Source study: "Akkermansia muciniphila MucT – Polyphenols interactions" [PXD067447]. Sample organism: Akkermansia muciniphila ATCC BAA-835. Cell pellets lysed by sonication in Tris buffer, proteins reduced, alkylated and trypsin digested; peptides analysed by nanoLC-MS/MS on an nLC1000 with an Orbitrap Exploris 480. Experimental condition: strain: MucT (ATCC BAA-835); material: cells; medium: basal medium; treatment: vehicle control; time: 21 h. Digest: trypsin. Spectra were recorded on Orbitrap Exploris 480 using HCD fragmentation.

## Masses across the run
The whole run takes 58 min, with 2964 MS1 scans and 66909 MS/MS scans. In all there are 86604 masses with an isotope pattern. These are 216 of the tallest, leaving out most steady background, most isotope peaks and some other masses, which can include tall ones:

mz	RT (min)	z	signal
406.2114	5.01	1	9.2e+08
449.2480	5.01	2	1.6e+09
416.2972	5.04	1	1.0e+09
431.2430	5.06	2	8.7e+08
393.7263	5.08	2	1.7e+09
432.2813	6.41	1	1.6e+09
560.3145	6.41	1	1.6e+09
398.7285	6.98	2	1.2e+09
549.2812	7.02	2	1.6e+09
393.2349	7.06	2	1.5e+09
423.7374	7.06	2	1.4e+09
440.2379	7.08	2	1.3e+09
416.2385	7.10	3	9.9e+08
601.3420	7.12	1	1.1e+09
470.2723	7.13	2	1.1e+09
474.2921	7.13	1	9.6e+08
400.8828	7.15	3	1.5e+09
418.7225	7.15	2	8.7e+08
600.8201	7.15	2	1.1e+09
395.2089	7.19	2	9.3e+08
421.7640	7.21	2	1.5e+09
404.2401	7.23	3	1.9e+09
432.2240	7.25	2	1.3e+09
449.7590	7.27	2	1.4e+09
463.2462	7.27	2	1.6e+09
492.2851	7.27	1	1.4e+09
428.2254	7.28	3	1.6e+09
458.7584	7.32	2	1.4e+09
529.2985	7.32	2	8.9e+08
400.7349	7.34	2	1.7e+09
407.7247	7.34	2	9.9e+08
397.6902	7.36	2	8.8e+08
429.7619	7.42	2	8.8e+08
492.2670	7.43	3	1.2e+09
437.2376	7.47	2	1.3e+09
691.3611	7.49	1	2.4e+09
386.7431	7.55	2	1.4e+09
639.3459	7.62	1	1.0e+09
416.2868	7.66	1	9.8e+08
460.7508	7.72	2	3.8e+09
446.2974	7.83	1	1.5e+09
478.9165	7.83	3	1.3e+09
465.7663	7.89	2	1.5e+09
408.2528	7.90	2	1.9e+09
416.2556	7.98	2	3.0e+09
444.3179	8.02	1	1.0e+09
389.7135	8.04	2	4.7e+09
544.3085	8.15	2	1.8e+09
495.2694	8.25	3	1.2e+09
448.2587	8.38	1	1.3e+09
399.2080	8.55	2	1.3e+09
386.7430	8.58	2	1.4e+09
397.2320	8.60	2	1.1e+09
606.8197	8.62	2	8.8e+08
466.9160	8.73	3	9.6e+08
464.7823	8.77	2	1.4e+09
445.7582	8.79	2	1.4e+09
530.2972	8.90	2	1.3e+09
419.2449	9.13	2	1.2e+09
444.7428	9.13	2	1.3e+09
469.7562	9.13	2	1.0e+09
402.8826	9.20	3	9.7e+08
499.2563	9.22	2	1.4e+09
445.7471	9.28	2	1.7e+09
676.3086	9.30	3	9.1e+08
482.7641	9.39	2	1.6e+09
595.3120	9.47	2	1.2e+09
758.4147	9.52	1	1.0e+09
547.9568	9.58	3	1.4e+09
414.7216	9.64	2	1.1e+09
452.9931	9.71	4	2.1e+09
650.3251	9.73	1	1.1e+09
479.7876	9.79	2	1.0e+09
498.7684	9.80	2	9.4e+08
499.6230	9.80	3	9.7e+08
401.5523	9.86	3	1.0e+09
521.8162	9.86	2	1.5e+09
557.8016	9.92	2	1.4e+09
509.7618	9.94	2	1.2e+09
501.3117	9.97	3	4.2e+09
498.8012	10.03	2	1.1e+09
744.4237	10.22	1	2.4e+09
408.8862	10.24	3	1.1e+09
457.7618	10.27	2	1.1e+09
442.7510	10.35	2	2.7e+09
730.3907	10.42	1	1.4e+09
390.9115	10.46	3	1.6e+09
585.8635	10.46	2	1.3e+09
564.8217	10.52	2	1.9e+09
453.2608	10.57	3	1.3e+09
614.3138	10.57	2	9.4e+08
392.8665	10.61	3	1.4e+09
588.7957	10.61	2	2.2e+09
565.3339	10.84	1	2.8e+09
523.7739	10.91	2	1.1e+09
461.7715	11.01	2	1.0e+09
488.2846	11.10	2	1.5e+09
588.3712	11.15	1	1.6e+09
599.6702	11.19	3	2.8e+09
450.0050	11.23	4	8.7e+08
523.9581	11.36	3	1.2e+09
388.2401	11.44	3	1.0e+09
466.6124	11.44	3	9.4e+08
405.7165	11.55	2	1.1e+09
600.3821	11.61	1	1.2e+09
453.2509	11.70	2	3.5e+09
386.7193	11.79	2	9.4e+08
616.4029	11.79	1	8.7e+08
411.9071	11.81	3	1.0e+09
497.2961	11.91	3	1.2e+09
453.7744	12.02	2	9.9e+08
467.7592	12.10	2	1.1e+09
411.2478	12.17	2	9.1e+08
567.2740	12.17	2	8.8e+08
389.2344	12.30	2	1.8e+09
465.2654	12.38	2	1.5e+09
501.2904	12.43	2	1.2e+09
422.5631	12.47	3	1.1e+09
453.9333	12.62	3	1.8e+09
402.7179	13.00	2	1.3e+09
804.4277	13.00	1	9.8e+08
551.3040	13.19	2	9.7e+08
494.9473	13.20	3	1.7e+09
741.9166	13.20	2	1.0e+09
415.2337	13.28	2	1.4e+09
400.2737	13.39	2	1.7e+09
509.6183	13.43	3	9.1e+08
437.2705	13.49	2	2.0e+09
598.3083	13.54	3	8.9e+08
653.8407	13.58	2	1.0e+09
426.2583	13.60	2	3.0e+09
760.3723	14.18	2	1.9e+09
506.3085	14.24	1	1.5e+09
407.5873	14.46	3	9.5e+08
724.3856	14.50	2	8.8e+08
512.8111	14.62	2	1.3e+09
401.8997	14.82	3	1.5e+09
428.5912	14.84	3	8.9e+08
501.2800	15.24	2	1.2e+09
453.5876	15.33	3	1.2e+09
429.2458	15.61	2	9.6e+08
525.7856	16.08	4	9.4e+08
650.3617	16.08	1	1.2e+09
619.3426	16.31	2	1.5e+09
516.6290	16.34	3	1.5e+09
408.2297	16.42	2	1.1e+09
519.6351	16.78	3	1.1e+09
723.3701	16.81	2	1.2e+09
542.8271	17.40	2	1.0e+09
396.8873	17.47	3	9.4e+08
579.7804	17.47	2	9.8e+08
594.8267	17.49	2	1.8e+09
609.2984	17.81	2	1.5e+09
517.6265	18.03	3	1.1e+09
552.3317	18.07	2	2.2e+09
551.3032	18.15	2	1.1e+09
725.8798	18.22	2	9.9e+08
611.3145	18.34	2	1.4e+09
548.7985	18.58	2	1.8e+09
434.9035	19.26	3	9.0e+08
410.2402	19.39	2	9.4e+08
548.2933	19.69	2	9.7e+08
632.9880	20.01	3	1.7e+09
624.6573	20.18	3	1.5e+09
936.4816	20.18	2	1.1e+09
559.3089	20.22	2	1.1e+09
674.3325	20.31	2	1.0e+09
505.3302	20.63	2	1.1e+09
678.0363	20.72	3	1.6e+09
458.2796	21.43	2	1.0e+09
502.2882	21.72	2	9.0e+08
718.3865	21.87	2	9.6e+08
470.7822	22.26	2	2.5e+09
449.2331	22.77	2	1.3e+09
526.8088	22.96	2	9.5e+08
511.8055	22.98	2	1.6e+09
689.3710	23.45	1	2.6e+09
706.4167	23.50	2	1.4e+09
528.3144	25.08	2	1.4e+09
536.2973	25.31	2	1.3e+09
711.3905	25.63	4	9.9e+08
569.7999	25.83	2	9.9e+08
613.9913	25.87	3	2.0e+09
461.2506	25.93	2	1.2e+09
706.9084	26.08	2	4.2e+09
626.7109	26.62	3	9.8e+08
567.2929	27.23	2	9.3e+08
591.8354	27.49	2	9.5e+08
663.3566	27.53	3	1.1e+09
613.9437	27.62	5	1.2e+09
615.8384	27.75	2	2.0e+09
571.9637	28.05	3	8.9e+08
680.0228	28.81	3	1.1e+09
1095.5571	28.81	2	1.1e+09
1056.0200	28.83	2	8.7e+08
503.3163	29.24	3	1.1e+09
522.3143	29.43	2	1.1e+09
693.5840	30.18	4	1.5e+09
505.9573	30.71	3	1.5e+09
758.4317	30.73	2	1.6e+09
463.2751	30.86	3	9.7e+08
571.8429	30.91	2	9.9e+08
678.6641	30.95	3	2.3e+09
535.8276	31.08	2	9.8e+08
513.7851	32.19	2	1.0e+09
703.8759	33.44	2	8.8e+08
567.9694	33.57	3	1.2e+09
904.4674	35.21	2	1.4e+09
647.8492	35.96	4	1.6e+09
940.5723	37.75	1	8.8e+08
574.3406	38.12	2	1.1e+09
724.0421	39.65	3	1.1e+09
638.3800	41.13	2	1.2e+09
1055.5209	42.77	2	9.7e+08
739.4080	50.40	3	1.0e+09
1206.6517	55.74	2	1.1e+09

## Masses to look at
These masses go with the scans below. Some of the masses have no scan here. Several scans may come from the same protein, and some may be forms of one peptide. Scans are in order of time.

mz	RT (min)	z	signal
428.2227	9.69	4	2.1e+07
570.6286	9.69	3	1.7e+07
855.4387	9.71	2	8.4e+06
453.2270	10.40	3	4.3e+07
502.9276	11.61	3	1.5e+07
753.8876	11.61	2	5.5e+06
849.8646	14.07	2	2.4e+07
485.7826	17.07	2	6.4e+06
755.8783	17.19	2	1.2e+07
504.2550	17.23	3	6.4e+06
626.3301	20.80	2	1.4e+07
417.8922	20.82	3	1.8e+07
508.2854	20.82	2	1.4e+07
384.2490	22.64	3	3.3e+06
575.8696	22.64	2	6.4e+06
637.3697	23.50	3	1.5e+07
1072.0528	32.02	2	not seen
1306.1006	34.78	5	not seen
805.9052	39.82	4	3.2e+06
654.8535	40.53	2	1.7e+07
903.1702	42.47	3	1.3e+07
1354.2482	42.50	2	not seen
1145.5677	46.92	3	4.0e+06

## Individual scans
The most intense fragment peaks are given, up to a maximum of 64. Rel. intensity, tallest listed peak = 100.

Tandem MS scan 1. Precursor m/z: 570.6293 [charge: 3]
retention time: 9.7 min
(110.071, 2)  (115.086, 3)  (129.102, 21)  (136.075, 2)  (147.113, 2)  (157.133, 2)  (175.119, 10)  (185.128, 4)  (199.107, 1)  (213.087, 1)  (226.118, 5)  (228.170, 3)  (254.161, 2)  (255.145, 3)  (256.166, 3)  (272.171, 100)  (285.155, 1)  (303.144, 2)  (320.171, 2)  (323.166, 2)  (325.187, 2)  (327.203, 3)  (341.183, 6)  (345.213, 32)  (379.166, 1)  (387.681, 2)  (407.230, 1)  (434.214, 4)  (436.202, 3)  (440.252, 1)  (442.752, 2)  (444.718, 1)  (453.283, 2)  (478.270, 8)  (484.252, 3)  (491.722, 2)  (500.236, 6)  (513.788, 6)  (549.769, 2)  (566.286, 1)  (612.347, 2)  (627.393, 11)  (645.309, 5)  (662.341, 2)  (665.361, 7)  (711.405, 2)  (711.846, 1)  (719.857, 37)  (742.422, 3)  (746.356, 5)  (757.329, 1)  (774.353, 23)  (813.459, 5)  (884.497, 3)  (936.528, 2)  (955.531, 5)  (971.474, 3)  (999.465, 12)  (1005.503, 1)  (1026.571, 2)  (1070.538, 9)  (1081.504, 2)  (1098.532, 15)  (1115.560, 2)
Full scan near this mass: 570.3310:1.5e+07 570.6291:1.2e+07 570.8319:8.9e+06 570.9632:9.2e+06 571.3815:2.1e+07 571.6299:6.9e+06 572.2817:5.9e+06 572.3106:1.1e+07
Assigned peaks:
y1 +R: 175.119
y2 +P: 272.171
y4 +PD: 484.252
y5 +K: 612.347
y8 +PQV: 936.528
b2 +YR: 320.171
b3 +N: 434.214
b5 +PN: 645.309
b6 +E: 774.353
b6 2+: 387.681
b7 2+ +P: 436.202
b8 +Q: 999.465
b8 2+: 500.236
b9 +V: 1098.532
b9 2+: 549.769
b11 2+ +KP: 662.341
b12 2+ +D: 719.857
y2-H2O: 254.161
y2-NH3: 255.145
b2-NH3: 303.144
b6-NH3: 757.329
b6-NH3 2+: 379.166
b8-NH3 2+: 491.722
b9-NH3: 1081.504
a6: 746.356
a8: 971.474
a9: 1070.538
internal PD: 213.087
internal PQ: 226.118
internal VK: 228.170
internal PQV: 325.187
internal KPD: 341.183
internal VKPD: 440.252
internal PQVK: 453.283
internal PQVKPD: 665.361
imm(Y): 136.075
Best candidate: YRNPNEPQVKPDPR - 99%
Protein: Mammalian cell entry related domain protein (Amuc_0161, B2ULW1)
Probable co-eluting peptide: IAAAADPVKQR (2+, m/z 570.33): b2 185.128, b3 256.166, b4 327.203, y5 627.393, y6 742.422, y7 813.459, y8 884.497, y9 955.531, y10 1026.571

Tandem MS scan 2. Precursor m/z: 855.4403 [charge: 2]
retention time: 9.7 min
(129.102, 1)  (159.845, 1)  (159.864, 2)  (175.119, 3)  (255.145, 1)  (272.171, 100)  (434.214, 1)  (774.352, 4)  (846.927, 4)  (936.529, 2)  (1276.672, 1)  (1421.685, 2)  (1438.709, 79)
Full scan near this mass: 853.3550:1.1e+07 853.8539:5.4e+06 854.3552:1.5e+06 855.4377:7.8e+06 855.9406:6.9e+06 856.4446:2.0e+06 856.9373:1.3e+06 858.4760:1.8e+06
Same neutral mass as scan 1, at another charge and at about the same time. The peaks in common include that scan's b3, b6, y1, y2 and y8.
Assigned peaks:
y1 +R: 175.119
y2 +P: 272.171
y8: 936.529
y11 +PNE: 1276.672
b3 +YRN: 434.214
b6 +PNE: 774.352
b12: 1438.709
y2-NH3: 255.145
b12-NH3: 1421.685
precursor-NH3 2+: 846.927
Best candidate: YRNPNEPQVKPDPR - 90%
Protein: Mammalian cell entry related domain protein (Amuc_0161, B2ULW1)

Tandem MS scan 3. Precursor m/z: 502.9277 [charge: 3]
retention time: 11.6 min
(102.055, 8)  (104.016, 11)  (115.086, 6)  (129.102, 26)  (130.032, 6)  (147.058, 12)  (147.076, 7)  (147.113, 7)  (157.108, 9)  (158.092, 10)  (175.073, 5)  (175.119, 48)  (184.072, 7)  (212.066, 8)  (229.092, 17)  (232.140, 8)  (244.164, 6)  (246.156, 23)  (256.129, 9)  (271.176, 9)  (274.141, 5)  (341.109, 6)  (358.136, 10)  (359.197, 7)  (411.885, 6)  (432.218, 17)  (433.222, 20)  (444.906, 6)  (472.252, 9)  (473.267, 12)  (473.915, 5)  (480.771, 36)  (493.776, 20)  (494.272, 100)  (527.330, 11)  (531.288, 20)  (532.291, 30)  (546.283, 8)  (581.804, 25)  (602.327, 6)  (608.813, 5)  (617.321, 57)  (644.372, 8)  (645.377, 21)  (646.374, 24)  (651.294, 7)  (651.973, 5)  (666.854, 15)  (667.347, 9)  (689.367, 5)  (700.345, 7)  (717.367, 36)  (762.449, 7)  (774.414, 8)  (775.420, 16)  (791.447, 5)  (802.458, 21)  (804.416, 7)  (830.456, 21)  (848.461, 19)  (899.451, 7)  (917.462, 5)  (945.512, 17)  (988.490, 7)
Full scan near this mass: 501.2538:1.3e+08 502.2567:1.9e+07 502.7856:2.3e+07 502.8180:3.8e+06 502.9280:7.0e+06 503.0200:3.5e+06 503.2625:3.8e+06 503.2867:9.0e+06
Assigned peaks:
y1 +R: 175.119
y2 +A: 246.156
y6 2+: 359.197
y8 2+ +KD: 480.771
y9 2+ +M: 546.283
y10 2+ +A: 581.804
y11 2+ +A: 617.321
y11 3+: 411.885
y12 2+ +V: 666.854
y12 3+: 444.906
y13 3+ +S: 473.915
b2 +SS: 175.073
b3 +V: 274.141
y1-H2O: 157.108
y1-NH3: 158.092
y8-NH3 2+: 472.252
y11-NH3 2+: 608.813
b3-H2O: 256.129
a2: 147.076
Best candidate: SSVAAMKDTVRDAR - 99%
Protein: Mammalian cell entry related domain protein (Amuc_0161, B2ULW1)

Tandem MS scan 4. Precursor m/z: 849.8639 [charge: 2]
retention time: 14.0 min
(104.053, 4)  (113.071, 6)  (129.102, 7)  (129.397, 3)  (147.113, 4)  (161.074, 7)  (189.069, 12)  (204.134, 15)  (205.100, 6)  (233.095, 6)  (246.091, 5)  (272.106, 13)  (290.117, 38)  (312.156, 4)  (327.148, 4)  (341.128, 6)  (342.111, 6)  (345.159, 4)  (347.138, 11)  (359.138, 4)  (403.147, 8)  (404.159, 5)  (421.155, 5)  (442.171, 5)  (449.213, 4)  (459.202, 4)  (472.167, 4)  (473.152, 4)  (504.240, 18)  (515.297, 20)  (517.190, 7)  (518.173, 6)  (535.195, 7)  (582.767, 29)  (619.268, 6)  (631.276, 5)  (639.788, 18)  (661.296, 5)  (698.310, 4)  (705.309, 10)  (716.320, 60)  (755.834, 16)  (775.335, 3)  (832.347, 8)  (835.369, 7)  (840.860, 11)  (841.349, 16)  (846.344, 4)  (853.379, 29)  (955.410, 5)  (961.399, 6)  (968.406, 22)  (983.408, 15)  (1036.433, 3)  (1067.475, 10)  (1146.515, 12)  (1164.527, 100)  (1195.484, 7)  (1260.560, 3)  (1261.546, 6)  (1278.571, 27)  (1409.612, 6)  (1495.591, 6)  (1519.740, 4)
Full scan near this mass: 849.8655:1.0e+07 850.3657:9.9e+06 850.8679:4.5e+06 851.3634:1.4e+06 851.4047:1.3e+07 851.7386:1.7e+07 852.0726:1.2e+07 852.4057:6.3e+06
Assigned peaks: no assignments
Best candidate: not identified

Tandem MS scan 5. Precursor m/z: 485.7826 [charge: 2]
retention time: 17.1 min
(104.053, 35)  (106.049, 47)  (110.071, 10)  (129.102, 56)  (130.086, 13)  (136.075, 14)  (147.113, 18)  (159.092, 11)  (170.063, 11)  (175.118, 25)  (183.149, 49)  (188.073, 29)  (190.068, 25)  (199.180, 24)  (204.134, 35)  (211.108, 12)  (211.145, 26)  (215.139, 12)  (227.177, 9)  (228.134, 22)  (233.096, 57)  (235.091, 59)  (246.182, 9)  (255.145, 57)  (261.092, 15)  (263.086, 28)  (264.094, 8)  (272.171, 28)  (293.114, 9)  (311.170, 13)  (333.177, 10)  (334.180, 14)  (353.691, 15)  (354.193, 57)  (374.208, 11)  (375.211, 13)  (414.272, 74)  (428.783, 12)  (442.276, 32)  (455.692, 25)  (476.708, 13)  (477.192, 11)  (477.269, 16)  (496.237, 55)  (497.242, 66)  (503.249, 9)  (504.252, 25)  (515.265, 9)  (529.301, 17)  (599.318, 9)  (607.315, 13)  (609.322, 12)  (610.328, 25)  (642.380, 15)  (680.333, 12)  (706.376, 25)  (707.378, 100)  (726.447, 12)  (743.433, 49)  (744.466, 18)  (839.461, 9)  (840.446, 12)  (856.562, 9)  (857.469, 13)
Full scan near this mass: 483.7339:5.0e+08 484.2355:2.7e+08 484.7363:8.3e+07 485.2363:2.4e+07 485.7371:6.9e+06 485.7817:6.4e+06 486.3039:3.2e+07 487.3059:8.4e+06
Assigned peaks:
y1 +K: 147.113
y2 +V: 246.182
y4 +PA: 414.272
y5 +D: 529.301
y6 +L: 642.380
y7 +T: 743.433
y8 +N: 857.469
b2 +LN: 228.134
y1-H2O: 129.102
y1-NH3: 130.086
y8-H2O: 839.461
y8-NH3: 840.446
b2-NH3: 211.108
b3-H2O: 311.170
b7-H2O: 707.378
precursor-NH3 2+: 477.269
Best candidate: LNTLDPAVK - 99%
Protein: Mammalian cell entry related domain protein (Amuc_0161, B2ULW1)

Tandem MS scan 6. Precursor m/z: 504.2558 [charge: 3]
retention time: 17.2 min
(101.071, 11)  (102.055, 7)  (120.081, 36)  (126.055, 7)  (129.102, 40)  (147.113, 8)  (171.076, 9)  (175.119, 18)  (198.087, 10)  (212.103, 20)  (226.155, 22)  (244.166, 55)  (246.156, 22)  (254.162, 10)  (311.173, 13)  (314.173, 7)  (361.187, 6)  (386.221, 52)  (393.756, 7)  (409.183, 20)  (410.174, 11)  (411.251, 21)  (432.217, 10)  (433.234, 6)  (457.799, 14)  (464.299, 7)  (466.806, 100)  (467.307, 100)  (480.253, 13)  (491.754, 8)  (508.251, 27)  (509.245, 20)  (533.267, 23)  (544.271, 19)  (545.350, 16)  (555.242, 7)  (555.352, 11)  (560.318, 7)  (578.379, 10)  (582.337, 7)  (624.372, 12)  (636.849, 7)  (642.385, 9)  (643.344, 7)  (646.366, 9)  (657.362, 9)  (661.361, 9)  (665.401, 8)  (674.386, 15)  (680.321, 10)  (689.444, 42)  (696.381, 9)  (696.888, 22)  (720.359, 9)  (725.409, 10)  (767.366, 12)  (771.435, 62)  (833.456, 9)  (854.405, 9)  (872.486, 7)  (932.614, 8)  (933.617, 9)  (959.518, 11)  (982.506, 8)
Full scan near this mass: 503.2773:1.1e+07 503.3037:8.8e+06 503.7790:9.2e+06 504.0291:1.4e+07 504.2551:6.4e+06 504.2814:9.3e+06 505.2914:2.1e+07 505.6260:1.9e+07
Assigned peaks:
y1 +R: 175.119
y2 +A: 246.156
y3 +D: 361.187
y4 +A: 432.217
y5 +T: 533.267
y7 +SF: 767.366
y8 +S: 854.405
b5: 544.271
b6 +I: 657.362
imm(Q): 101.071
imm(E): 102.055
imm(F): 120.081
Best candidate: KASEQISSFTADAR - 90%
Protein: Mammalian cell entry related domain protein (Amuc_0161, B2ULW1)

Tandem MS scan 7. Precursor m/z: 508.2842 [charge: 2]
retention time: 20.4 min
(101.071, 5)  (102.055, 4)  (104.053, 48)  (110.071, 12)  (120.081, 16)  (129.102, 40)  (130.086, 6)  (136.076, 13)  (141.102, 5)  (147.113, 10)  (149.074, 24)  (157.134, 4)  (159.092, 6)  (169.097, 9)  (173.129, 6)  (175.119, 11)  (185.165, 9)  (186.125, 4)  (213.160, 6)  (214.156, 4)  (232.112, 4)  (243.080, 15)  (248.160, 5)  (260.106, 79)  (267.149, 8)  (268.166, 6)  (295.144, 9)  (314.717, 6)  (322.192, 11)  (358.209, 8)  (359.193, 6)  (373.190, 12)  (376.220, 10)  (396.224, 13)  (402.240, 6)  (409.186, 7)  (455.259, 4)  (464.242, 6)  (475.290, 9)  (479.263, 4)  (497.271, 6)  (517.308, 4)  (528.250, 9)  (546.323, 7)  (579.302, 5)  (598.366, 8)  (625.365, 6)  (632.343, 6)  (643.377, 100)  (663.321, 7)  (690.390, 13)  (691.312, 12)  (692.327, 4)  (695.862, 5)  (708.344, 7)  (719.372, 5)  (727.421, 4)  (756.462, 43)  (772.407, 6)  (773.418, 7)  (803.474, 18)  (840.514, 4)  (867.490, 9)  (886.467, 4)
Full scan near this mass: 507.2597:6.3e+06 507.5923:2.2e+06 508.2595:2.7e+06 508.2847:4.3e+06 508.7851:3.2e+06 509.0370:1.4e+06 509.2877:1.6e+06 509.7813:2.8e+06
Assigned peaks:
y1 +K: 147.113
y2 +T: 248.160
y3 +Q: 376.220
y4 +V: 475.290
y5 +A: 546.323
y6 +P: 643.377
y6 2+: 322.192
y7 +L: 756.462
b2 +MQ: 260.106
b3 +L: 373.190
y1-H2O: 129.102
y1-NH3: 130.086
y3-H2O: 358.209
y3-NH3: 359.193
y6-H2O: 625.365
y8-NH3: 867.490
b2-NH3: 243.080
a2: 232.112
internal PA-CO: 141.102
internal PA: 169.097
internal PAV: 268.166
internal PAVQ: 396.224
internal PAVQT: 497.271
imm(Q): 101.071
imm(M): 104.053
Best candidate: MQLPAVQTK - 99%
Protein: Homoserine O-acetyltransferase (metXA, B2ULH3)

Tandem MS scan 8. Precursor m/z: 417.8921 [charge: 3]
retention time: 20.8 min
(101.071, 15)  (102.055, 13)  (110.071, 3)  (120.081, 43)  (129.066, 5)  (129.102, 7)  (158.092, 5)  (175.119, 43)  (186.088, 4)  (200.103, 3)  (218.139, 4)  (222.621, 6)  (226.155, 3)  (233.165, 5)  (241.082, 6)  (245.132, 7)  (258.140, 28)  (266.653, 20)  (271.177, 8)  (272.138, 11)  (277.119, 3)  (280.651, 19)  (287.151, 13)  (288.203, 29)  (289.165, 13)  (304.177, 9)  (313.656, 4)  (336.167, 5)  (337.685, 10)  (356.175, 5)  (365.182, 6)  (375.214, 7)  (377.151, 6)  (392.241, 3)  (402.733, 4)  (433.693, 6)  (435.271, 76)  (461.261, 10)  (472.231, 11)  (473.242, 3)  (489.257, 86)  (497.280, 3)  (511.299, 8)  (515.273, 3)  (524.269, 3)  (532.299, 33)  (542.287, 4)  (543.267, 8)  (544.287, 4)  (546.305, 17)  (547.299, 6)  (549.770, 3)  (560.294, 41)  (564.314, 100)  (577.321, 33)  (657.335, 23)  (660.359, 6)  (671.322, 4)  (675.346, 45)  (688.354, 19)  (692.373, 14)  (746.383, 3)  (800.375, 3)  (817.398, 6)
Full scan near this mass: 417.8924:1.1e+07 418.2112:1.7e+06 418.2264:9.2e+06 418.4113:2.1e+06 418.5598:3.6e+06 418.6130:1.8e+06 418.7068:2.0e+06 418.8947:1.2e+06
Assigned peaks:
y1 +R: 175.119
y2 +I: 288.203
y3 +F: 435.271
y3 2+: 218.139
y4 +E: 564.314
y5 +Q: 692.373
b2 +FR: 304.177
b3 +A: 375.214
b4 +N: 489.257
b4 2+: 245.132
b5 +A: 560.294
b5 2+: 280.651
b6 +Q: 688.354
b7 +E: 817.398
y1-NH3: 158.092
y2-NH3: 271.177
y4-H2O: 546.305
y5-NH3: 675.346
y5-H2O 2+: 337.685
y6-NH3: 746.383
y9-NH3 2+: 544.287
b2-NH3: 287.151
b4-NH3: 472.231
b5-H2O: 542.287
b5-NH3: 543.267
b5-NH3 2+: 272.138
b6-NH3: 671.322
b6-NH3 2+: 336.167
b7-NH3: 800.375
a4: 461.261
a5: 532.299
a6: 660.359
internal AN: 186.088
internal AQ: 200.103
internal EF: 277.119
imm(Q): 101.071
imm(E): 102.055
imm(F): 120.081
Best candidate: FRANAQEFIR - 99%
Protein: Mammalian cell entry related domain protein (Amuc_0161, B2ULW1)

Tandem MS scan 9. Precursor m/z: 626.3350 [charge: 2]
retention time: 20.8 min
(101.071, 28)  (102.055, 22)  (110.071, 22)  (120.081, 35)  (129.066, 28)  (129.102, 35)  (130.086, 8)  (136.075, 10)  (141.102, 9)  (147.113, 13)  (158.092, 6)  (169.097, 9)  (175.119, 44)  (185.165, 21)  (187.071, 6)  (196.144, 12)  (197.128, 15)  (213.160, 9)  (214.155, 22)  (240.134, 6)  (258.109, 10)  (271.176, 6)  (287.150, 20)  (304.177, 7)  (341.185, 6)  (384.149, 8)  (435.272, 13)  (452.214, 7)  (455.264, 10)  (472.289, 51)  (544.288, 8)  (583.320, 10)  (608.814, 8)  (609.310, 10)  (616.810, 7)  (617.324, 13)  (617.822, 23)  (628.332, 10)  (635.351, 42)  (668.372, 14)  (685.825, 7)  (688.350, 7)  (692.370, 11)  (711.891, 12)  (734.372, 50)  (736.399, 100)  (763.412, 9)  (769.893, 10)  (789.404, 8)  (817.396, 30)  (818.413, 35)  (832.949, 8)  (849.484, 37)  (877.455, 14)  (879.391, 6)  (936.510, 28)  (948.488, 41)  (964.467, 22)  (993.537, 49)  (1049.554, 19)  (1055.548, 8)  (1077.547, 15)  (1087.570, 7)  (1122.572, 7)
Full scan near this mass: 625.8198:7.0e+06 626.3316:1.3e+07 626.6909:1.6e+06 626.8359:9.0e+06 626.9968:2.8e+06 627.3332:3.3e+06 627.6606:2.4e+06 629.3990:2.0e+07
The same neutral mass as scan 8, at another charge and at about the same time. The peaks in common include that scan's b2, b6, b7, y1, y3 and y5.
Assigned peaks:
y1 +R: 175.119
y3 +FI: 435.272
y5 +QE: 692.370
y6 +A: 763.412
y7 +N: 877.455
y8 +A: 948.488
b2 +FR: 304.177
b6: 688.350
b7 +E: 817.396
b8 +F: 964.467
b9 +I: 1077.547
y1-NH3: 158.092
y2-NH3: 271.176
y9-NH3: 1087.570
y9-NH3 2+: 544.288
b2-NH3: 287.150
a7: 789.404
a9: 1049.554
precursor-H2O 2+: 617.324
precursor-NH3 2+: 617.822
imm(Q): 101.071
imm(E): 102.055
imm(F): 120.081
Best candidate: FRANAQEFIR - 99%
Protein: Mammalian cell entry related domain protein (Amuc_0161, B2ULW1)

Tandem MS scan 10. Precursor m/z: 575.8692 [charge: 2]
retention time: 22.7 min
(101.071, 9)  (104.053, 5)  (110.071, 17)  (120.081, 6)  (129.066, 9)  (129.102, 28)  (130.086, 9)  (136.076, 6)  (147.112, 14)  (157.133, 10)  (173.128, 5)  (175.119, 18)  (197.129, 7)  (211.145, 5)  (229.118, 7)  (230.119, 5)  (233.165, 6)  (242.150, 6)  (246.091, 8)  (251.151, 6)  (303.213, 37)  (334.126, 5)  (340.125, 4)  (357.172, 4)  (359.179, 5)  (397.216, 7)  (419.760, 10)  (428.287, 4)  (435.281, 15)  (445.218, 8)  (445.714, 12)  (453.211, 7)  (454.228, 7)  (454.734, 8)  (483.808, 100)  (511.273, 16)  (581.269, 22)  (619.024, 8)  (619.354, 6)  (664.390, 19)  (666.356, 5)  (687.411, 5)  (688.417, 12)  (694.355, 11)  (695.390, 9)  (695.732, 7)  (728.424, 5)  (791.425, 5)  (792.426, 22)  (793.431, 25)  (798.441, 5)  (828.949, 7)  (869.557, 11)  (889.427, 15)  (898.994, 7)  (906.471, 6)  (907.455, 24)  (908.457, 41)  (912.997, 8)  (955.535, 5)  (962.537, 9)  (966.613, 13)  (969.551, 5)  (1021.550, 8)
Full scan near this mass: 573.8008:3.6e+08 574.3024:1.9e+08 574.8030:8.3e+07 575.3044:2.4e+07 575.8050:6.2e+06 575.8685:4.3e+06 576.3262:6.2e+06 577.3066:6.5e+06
Assigned peaks:
y1 +K: 147.112
y2 +R: 303.213
y8: 869.557
y8 2+: 435.281
y9 +P: 966.613
y9 2+: 483.808
y1-H2O: 129.102
y1-NH3: 130.086
a2: 157.133
Best candidate: AIPPTLAALRK - 99%
Protein: Mammalian cell entry related domain protein (Amuc_0161, B2ULW1)

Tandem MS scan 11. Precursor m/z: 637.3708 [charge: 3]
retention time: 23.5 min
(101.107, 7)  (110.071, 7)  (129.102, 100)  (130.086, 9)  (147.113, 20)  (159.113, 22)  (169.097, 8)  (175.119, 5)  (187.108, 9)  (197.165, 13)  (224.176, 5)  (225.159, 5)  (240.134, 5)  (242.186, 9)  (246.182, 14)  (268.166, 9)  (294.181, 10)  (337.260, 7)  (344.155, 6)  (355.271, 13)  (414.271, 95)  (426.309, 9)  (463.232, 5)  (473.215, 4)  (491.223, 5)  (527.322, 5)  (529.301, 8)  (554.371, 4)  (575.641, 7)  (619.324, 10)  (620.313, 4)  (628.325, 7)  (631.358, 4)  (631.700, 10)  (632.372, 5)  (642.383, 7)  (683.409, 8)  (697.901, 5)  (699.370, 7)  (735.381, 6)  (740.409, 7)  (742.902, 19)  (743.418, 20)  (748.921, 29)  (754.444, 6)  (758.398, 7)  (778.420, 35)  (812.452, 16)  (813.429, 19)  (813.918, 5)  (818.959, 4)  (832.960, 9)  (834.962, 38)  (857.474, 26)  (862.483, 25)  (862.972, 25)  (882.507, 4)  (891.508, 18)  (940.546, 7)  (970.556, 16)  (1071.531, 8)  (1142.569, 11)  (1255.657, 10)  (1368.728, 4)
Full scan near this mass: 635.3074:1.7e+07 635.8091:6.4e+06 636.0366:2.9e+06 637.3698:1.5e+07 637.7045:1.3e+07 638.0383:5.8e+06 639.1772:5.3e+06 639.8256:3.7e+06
Against scan 5, the neutral mass is about 939.54 Da heavier. Shared peaks include that scan's y1, y2, y4, y5, y6 and y8.
Assigned peaks:
y1 +K: 147.113
y2 +V: 246.182
y3 2+ +A: 159.113
y4 +P: 414.271
y5 +D: 529.301
y6 +L: 642.383
y8 +NT: 857.474
y9 +L: 970.556
y14 2+: 742.902
y15 2+ +A: 778.420
y16 2+ +I: 834.962
y17 2+ +L: 891.508
b2 +KL: 242.186
b3 +I: 355.271
b4 +A: 426.309
b6 +GA: 554.371
b7 +E: 683.409
b8 +E: 812.452
b9 +K: 940.546
b10 2+ +L: 527.322
b14 2+: 748.921
b16 2+ +PA: 832.960
b17 2+ +V: 882.507
y1-H2O: 129.102
y1-NH3: 130.086
b2-H2O: 224.176
b2-NH3: 225.159
b3-H2O: 337.260
b14-NH3 2+: 740.409
a1: 101.107
precursor-NH3 3+: 631.700
internal PA: 169.097
internal PAV: 268.166
Best candidate: KLIAGAEEKLNTLDPAVK - 99%
Protein: Mammalian cell entry related domain protein (Amuc_0161, B2ULW1)

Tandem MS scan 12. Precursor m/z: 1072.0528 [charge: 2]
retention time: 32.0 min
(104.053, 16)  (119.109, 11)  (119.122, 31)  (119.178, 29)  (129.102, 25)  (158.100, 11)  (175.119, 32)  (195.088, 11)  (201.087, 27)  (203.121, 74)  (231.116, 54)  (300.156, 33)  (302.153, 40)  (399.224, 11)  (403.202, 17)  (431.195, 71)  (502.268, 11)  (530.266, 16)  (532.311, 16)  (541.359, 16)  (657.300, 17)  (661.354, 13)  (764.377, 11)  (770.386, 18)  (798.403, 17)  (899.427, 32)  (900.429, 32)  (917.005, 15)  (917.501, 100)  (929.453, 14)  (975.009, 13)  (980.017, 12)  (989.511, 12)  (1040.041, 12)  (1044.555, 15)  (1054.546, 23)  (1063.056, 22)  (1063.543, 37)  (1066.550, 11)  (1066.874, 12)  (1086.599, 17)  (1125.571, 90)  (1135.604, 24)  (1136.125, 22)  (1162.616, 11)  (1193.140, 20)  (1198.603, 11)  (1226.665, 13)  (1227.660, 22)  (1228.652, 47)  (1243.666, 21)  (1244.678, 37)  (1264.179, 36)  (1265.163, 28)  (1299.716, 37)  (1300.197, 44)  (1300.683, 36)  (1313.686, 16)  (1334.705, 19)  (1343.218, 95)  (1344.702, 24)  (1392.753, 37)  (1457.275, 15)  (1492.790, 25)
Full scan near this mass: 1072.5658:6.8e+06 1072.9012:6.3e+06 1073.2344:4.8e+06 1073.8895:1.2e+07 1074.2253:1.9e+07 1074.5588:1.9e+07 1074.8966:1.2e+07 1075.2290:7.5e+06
Assigned peaks:
y1 +R: 175.119
y4 +PIR: 541.359
y10: 1243.666
y15 2+: 917.005
b2 +GH: 195.088
b6: 657.300
b7 +L: 770.386
b8 +E: 899.427
y10-NH3: 1226.665
precursor-NH3 2+: 1063.056
b8 13C: 900.429
y15 2+ 13C: 917.501
y10-NH3 13C: 1227.660
y10 13C: 1244.678
Best candidate: GHDSFLLEPELYAEPIRR at M+1 - 90%
Protein: Homoserine O-acetyltransferase (metXA, B2ULH3)

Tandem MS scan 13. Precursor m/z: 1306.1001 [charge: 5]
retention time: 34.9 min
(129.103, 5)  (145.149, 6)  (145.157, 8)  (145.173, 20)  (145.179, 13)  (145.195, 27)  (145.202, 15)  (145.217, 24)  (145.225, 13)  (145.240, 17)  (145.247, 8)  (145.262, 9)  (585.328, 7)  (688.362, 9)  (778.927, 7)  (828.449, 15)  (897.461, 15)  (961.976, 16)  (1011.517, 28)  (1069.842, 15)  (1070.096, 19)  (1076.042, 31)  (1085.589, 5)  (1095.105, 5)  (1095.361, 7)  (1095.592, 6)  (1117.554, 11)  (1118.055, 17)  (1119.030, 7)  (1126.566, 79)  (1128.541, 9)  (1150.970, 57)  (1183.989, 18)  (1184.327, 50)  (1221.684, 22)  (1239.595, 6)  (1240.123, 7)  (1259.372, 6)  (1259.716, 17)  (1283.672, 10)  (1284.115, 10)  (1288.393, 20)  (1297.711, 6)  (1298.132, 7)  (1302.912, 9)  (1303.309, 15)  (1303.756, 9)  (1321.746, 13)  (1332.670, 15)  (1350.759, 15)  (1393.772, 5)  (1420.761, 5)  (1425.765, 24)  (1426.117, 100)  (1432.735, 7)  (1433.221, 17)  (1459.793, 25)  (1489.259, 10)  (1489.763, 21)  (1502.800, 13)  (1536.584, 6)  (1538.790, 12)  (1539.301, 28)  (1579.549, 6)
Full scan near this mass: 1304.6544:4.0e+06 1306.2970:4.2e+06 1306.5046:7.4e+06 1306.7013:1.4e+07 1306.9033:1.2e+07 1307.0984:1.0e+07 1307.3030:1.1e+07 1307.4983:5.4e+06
Assigned peaks: no assignments
Best candidate: unknown

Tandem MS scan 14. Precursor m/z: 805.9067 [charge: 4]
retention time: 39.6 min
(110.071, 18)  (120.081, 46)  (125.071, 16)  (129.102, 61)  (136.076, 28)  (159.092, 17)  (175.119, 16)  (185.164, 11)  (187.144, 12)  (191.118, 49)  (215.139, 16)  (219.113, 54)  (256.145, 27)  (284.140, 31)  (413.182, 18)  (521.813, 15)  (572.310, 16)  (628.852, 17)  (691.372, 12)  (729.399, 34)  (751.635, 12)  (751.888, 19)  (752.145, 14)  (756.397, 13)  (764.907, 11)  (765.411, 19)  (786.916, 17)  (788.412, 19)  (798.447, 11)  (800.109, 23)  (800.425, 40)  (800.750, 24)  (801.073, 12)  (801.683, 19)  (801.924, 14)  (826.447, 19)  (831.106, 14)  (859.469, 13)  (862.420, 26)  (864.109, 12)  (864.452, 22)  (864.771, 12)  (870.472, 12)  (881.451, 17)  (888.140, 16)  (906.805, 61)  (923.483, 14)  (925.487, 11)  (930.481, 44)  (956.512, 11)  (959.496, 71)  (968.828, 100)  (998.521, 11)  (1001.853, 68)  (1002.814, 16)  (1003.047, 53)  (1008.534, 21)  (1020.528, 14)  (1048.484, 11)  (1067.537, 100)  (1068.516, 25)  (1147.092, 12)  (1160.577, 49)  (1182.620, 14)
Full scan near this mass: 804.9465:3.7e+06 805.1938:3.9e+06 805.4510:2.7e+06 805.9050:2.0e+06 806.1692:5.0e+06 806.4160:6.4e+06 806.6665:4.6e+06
Assigned peaks: no assignments
Best candidate: none found

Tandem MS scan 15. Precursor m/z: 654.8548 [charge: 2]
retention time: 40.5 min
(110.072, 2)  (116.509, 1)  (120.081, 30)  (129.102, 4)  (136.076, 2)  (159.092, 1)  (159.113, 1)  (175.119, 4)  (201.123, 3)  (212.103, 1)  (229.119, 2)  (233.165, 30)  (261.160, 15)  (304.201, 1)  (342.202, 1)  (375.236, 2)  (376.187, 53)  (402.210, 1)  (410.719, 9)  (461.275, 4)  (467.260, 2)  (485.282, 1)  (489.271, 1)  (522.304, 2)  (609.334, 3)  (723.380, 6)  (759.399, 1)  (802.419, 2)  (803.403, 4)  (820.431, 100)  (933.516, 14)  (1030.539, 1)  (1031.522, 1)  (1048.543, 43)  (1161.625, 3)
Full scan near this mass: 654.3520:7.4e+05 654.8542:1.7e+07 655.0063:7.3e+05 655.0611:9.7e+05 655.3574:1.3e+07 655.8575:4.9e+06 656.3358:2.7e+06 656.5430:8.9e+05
Assigned peaks:
y1 +R: 175.119
y3 +SL: 375.236
y4 +F: 522.304
y5 +S: 609.334
y6 +N: 723.380
y7 +P: 820.431
y7 2+: 410.719
y8 +L: 933.516
y8 2+: 467.260
y9 +D: 1048.543
y10 +L: 1161.625
b2 +FL: 261.160
b3 +D: 376.187
b4 +L: 489.271
y7-H2O: 802.419
y7-NH3: 803.403
y7-NH3 2+: 402.210
y9-H2O: 1030.539
y9-NH3: 1031.522
a2: 233.165
a4: 461.275
internal SL: 201.123
internal PN: 212.103
internal LD: 229.119
internal LDL: 342.202
imm(F): 120.081
Best candidate: FLDLPNSFSLR - 99%
Protein: Homoserine O-acetyltransferase (metXA, B2ULH3)

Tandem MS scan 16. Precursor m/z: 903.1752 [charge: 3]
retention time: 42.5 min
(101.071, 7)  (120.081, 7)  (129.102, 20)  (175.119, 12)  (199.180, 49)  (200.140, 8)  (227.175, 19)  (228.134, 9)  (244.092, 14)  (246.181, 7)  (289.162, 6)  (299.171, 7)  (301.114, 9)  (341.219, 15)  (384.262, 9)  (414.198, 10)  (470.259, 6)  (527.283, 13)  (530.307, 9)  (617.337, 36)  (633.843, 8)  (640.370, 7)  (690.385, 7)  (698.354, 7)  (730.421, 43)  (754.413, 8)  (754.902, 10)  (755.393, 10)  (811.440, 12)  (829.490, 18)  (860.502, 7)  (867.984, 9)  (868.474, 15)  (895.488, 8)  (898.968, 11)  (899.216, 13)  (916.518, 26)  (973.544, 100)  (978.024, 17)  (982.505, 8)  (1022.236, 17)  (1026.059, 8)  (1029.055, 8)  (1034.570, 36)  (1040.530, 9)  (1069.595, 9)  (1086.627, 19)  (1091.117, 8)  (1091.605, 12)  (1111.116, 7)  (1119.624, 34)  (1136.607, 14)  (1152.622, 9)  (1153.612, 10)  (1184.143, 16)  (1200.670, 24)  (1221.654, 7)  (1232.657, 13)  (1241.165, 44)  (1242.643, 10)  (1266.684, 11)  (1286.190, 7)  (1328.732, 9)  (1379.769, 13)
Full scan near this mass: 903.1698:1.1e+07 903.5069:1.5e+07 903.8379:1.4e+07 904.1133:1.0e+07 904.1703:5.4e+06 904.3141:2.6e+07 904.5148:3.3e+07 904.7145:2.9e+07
Assigned peaks:
y1 +R: 175.119
y2 +N: 289.162
y4 +QI: 530.307
y5 +S: 617.337
y6 +L: 730.421
y7 +V: 829.490
y8 +S: 916.518
y9 +G: 973.544
y10 +L: 1086.627
y11 +N: 1200.670
y12 +Q: 1328.732
y17 2+: 978.024
y18 2+ +L: 1034.570
y19 2+ +I: 1091.117
y20 2+ +G: 1119.624
y21 2+ +E: 1184.143
y22 2+ +N: 1241.165
b2 +LI: 227.175
b3 +N: 341.219
b4 +E: 470.259
b5 +G: 527.283
b6 +I: 640.370
b11: 1266.684
b11 2+: 633.843
b12 +I: 1379.769
b12 2+: 690.385
b13 2+ +Q: 754.413
b14 2+ +N: 811.440
b15 2+ +L: 867.984
y10-NH3: 1069.595
y18-NH3 2+: 1026.059
y20-NH3 2+: 1111.116
y22-NH3 2+: 1232.657
a2: 199.180
internal IN-CO: 200.140
internal IN: 228.134
internal NE: 244.092
internal NEG: 301.114
internal INEG: 414.198
imm(Q): 101.071
Best candidate: LINEGILNRENIQNLGSVLSQINR - 45%; or LINEGILNRENLQNLGSVLSQINR - 45%
Protein: Mammalian cell entry related domain protein (Amuc_0161, B2ULW1)

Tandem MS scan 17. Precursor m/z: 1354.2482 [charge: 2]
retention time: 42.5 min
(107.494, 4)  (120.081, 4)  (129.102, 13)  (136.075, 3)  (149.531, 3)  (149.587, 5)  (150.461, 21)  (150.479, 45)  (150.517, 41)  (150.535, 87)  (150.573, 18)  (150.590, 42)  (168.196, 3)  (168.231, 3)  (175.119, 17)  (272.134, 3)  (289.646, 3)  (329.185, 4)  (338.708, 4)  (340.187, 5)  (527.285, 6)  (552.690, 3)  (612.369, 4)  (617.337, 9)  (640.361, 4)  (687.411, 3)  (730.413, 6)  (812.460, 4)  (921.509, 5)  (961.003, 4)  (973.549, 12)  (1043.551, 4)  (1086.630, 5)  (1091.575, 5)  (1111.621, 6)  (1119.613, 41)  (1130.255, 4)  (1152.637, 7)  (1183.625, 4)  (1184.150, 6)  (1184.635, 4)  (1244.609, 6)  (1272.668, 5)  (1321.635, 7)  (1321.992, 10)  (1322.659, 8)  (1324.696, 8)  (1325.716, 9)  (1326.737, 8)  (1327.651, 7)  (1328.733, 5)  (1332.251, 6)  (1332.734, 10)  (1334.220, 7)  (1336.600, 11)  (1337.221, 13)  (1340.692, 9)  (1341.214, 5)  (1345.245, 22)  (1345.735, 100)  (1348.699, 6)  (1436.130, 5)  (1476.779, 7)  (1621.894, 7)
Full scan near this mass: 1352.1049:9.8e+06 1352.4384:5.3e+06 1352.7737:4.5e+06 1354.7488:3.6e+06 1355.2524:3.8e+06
Assigned peaks:
y1 +R: 175.119
y5: 617.337
y6 +L: 730.413
y9 +GSV: 973.549
y10 +L: 1086.630
y12 +QN: 1328.733
y20 2+: 1119.613
y21 2+ +E: 1184.150
b5: 527.285
b6 +I: 640.361
b10: 1152.637
b14: 1621.894
y2-NH3: 272.134
y7-NH3: 812.460
y11-NH3: 1183.625
a6: 612.369
precursor-H2O 2+: 1345.245
precursor-NH3 2+: 1345.735
internal LSQ: 329.185
y11-NH3 13C: 1184.635
Best candidate: LINEGILNRENIQNLGSVLSQINR - 45%; or LINEGILNRENLQNLGSVLSQINR - 45%
Protein: Mammalian cell entry related domain protein (Amuc_0161, B2ULW1)

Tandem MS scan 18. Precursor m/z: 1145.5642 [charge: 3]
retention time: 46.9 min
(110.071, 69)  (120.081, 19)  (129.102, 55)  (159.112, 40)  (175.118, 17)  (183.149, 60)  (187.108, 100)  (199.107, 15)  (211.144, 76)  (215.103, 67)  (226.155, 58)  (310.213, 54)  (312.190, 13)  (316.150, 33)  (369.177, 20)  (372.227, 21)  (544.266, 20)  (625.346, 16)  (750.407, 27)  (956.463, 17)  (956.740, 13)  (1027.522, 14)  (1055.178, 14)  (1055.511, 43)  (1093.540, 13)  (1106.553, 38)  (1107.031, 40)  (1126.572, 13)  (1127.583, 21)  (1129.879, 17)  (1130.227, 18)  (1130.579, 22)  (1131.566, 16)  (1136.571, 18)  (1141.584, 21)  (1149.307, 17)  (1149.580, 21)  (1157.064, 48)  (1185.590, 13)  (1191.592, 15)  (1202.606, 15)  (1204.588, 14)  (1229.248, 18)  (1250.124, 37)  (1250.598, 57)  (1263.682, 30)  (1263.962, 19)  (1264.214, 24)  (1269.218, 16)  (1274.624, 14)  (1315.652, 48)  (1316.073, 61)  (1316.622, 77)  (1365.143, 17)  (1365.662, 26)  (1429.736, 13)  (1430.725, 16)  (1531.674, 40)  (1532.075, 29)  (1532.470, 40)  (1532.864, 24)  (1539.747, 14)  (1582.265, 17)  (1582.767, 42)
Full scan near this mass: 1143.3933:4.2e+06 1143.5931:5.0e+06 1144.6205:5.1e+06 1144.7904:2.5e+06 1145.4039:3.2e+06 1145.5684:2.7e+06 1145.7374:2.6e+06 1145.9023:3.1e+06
Assigned peaks: no assignments
Best candidate: no reliable match

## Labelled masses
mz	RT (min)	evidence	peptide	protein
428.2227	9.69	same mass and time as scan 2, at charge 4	YRNPNEPQVKPDPR	Mammalian cell entry related domain protein (B2ULW1)
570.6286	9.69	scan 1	YRNPNEPQVKPDPR	Mammalian cell entry related domain protein (B2ULW1)
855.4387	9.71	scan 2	YRNPNEPQVKPDPR	Mammalian cell entry related domain protein (B2ULW1)
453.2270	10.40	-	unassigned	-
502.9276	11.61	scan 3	SSVAAMKDTVRDAR	Mammalian cell entry related domain protein (B2ULW1)
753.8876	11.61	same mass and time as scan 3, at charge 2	SSVAAMKDTVRDAR	Mammalian cell entry related domain protein (B2ULW1)
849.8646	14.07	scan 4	unassigned	-
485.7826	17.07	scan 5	LNTLDPAVK	Mammalian cell entry related domain protein (B2ULW1)
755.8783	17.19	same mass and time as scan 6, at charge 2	KASEQISSFTADAR	Mammalian cell entry related domain protein (B2ULW1)
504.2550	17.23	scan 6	KASEQISSFTADAR	Mammalian cell entry related domain protein (B2ULW1)
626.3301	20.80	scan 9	FRANAQEFIR	Mammalian cell entry related domain protein (B2ULW1)
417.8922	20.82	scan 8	FRANAQEFIR	Mammalian cell entry related domain protein (B2ULW1)
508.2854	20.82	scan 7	MQLPAVQTK	metXA
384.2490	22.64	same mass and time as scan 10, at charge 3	AIPPTLAALRK	Mammalian cell entry related domain protein (B2ULW1)
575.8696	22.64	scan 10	AIPPTLAALRK	Mammalian cell entry related domain protein (B2ULW1)
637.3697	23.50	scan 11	KLIAGAEEKLNTLDPAVK	Mammalian cell entry related domain protein (B2ULW1)
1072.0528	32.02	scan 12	GHDSFLLEPELYAEPIRR at M+1	metXA
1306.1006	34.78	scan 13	unassigned	-
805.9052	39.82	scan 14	unassigned	-
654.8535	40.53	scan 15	FLDLPNSFSLR	metXA
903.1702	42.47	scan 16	LINEGILNRENIQNLGSVLSQINR (I or L uncertain)	Mammalian cell entry related domain protein (B2ULW1)
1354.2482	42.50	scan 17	LINEGILNRENIQNLGSVLSQINR (I or L uncertain)	Mammalian cell entry related domain protein (B2ULW1)
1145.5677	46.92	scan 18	unassigned	-

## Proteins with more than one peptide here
- Scans 1, 2, 3, 5, 6, 8, 9, 10, 11, 16 and 17: 8 peptides of Mammalian cell entry related domain protein (Amuc_0161, B2ULW1). These scans cover residues 187-210, 224-279, 294-303 and 313-326 of its 334 residues.
- Scans 7, 12 and 15: 3 peptides of Homoserine O-acetyltransferase (metXA, B2ULH3). These scans cover residues 1-20 and 359-376 of its 387 residues.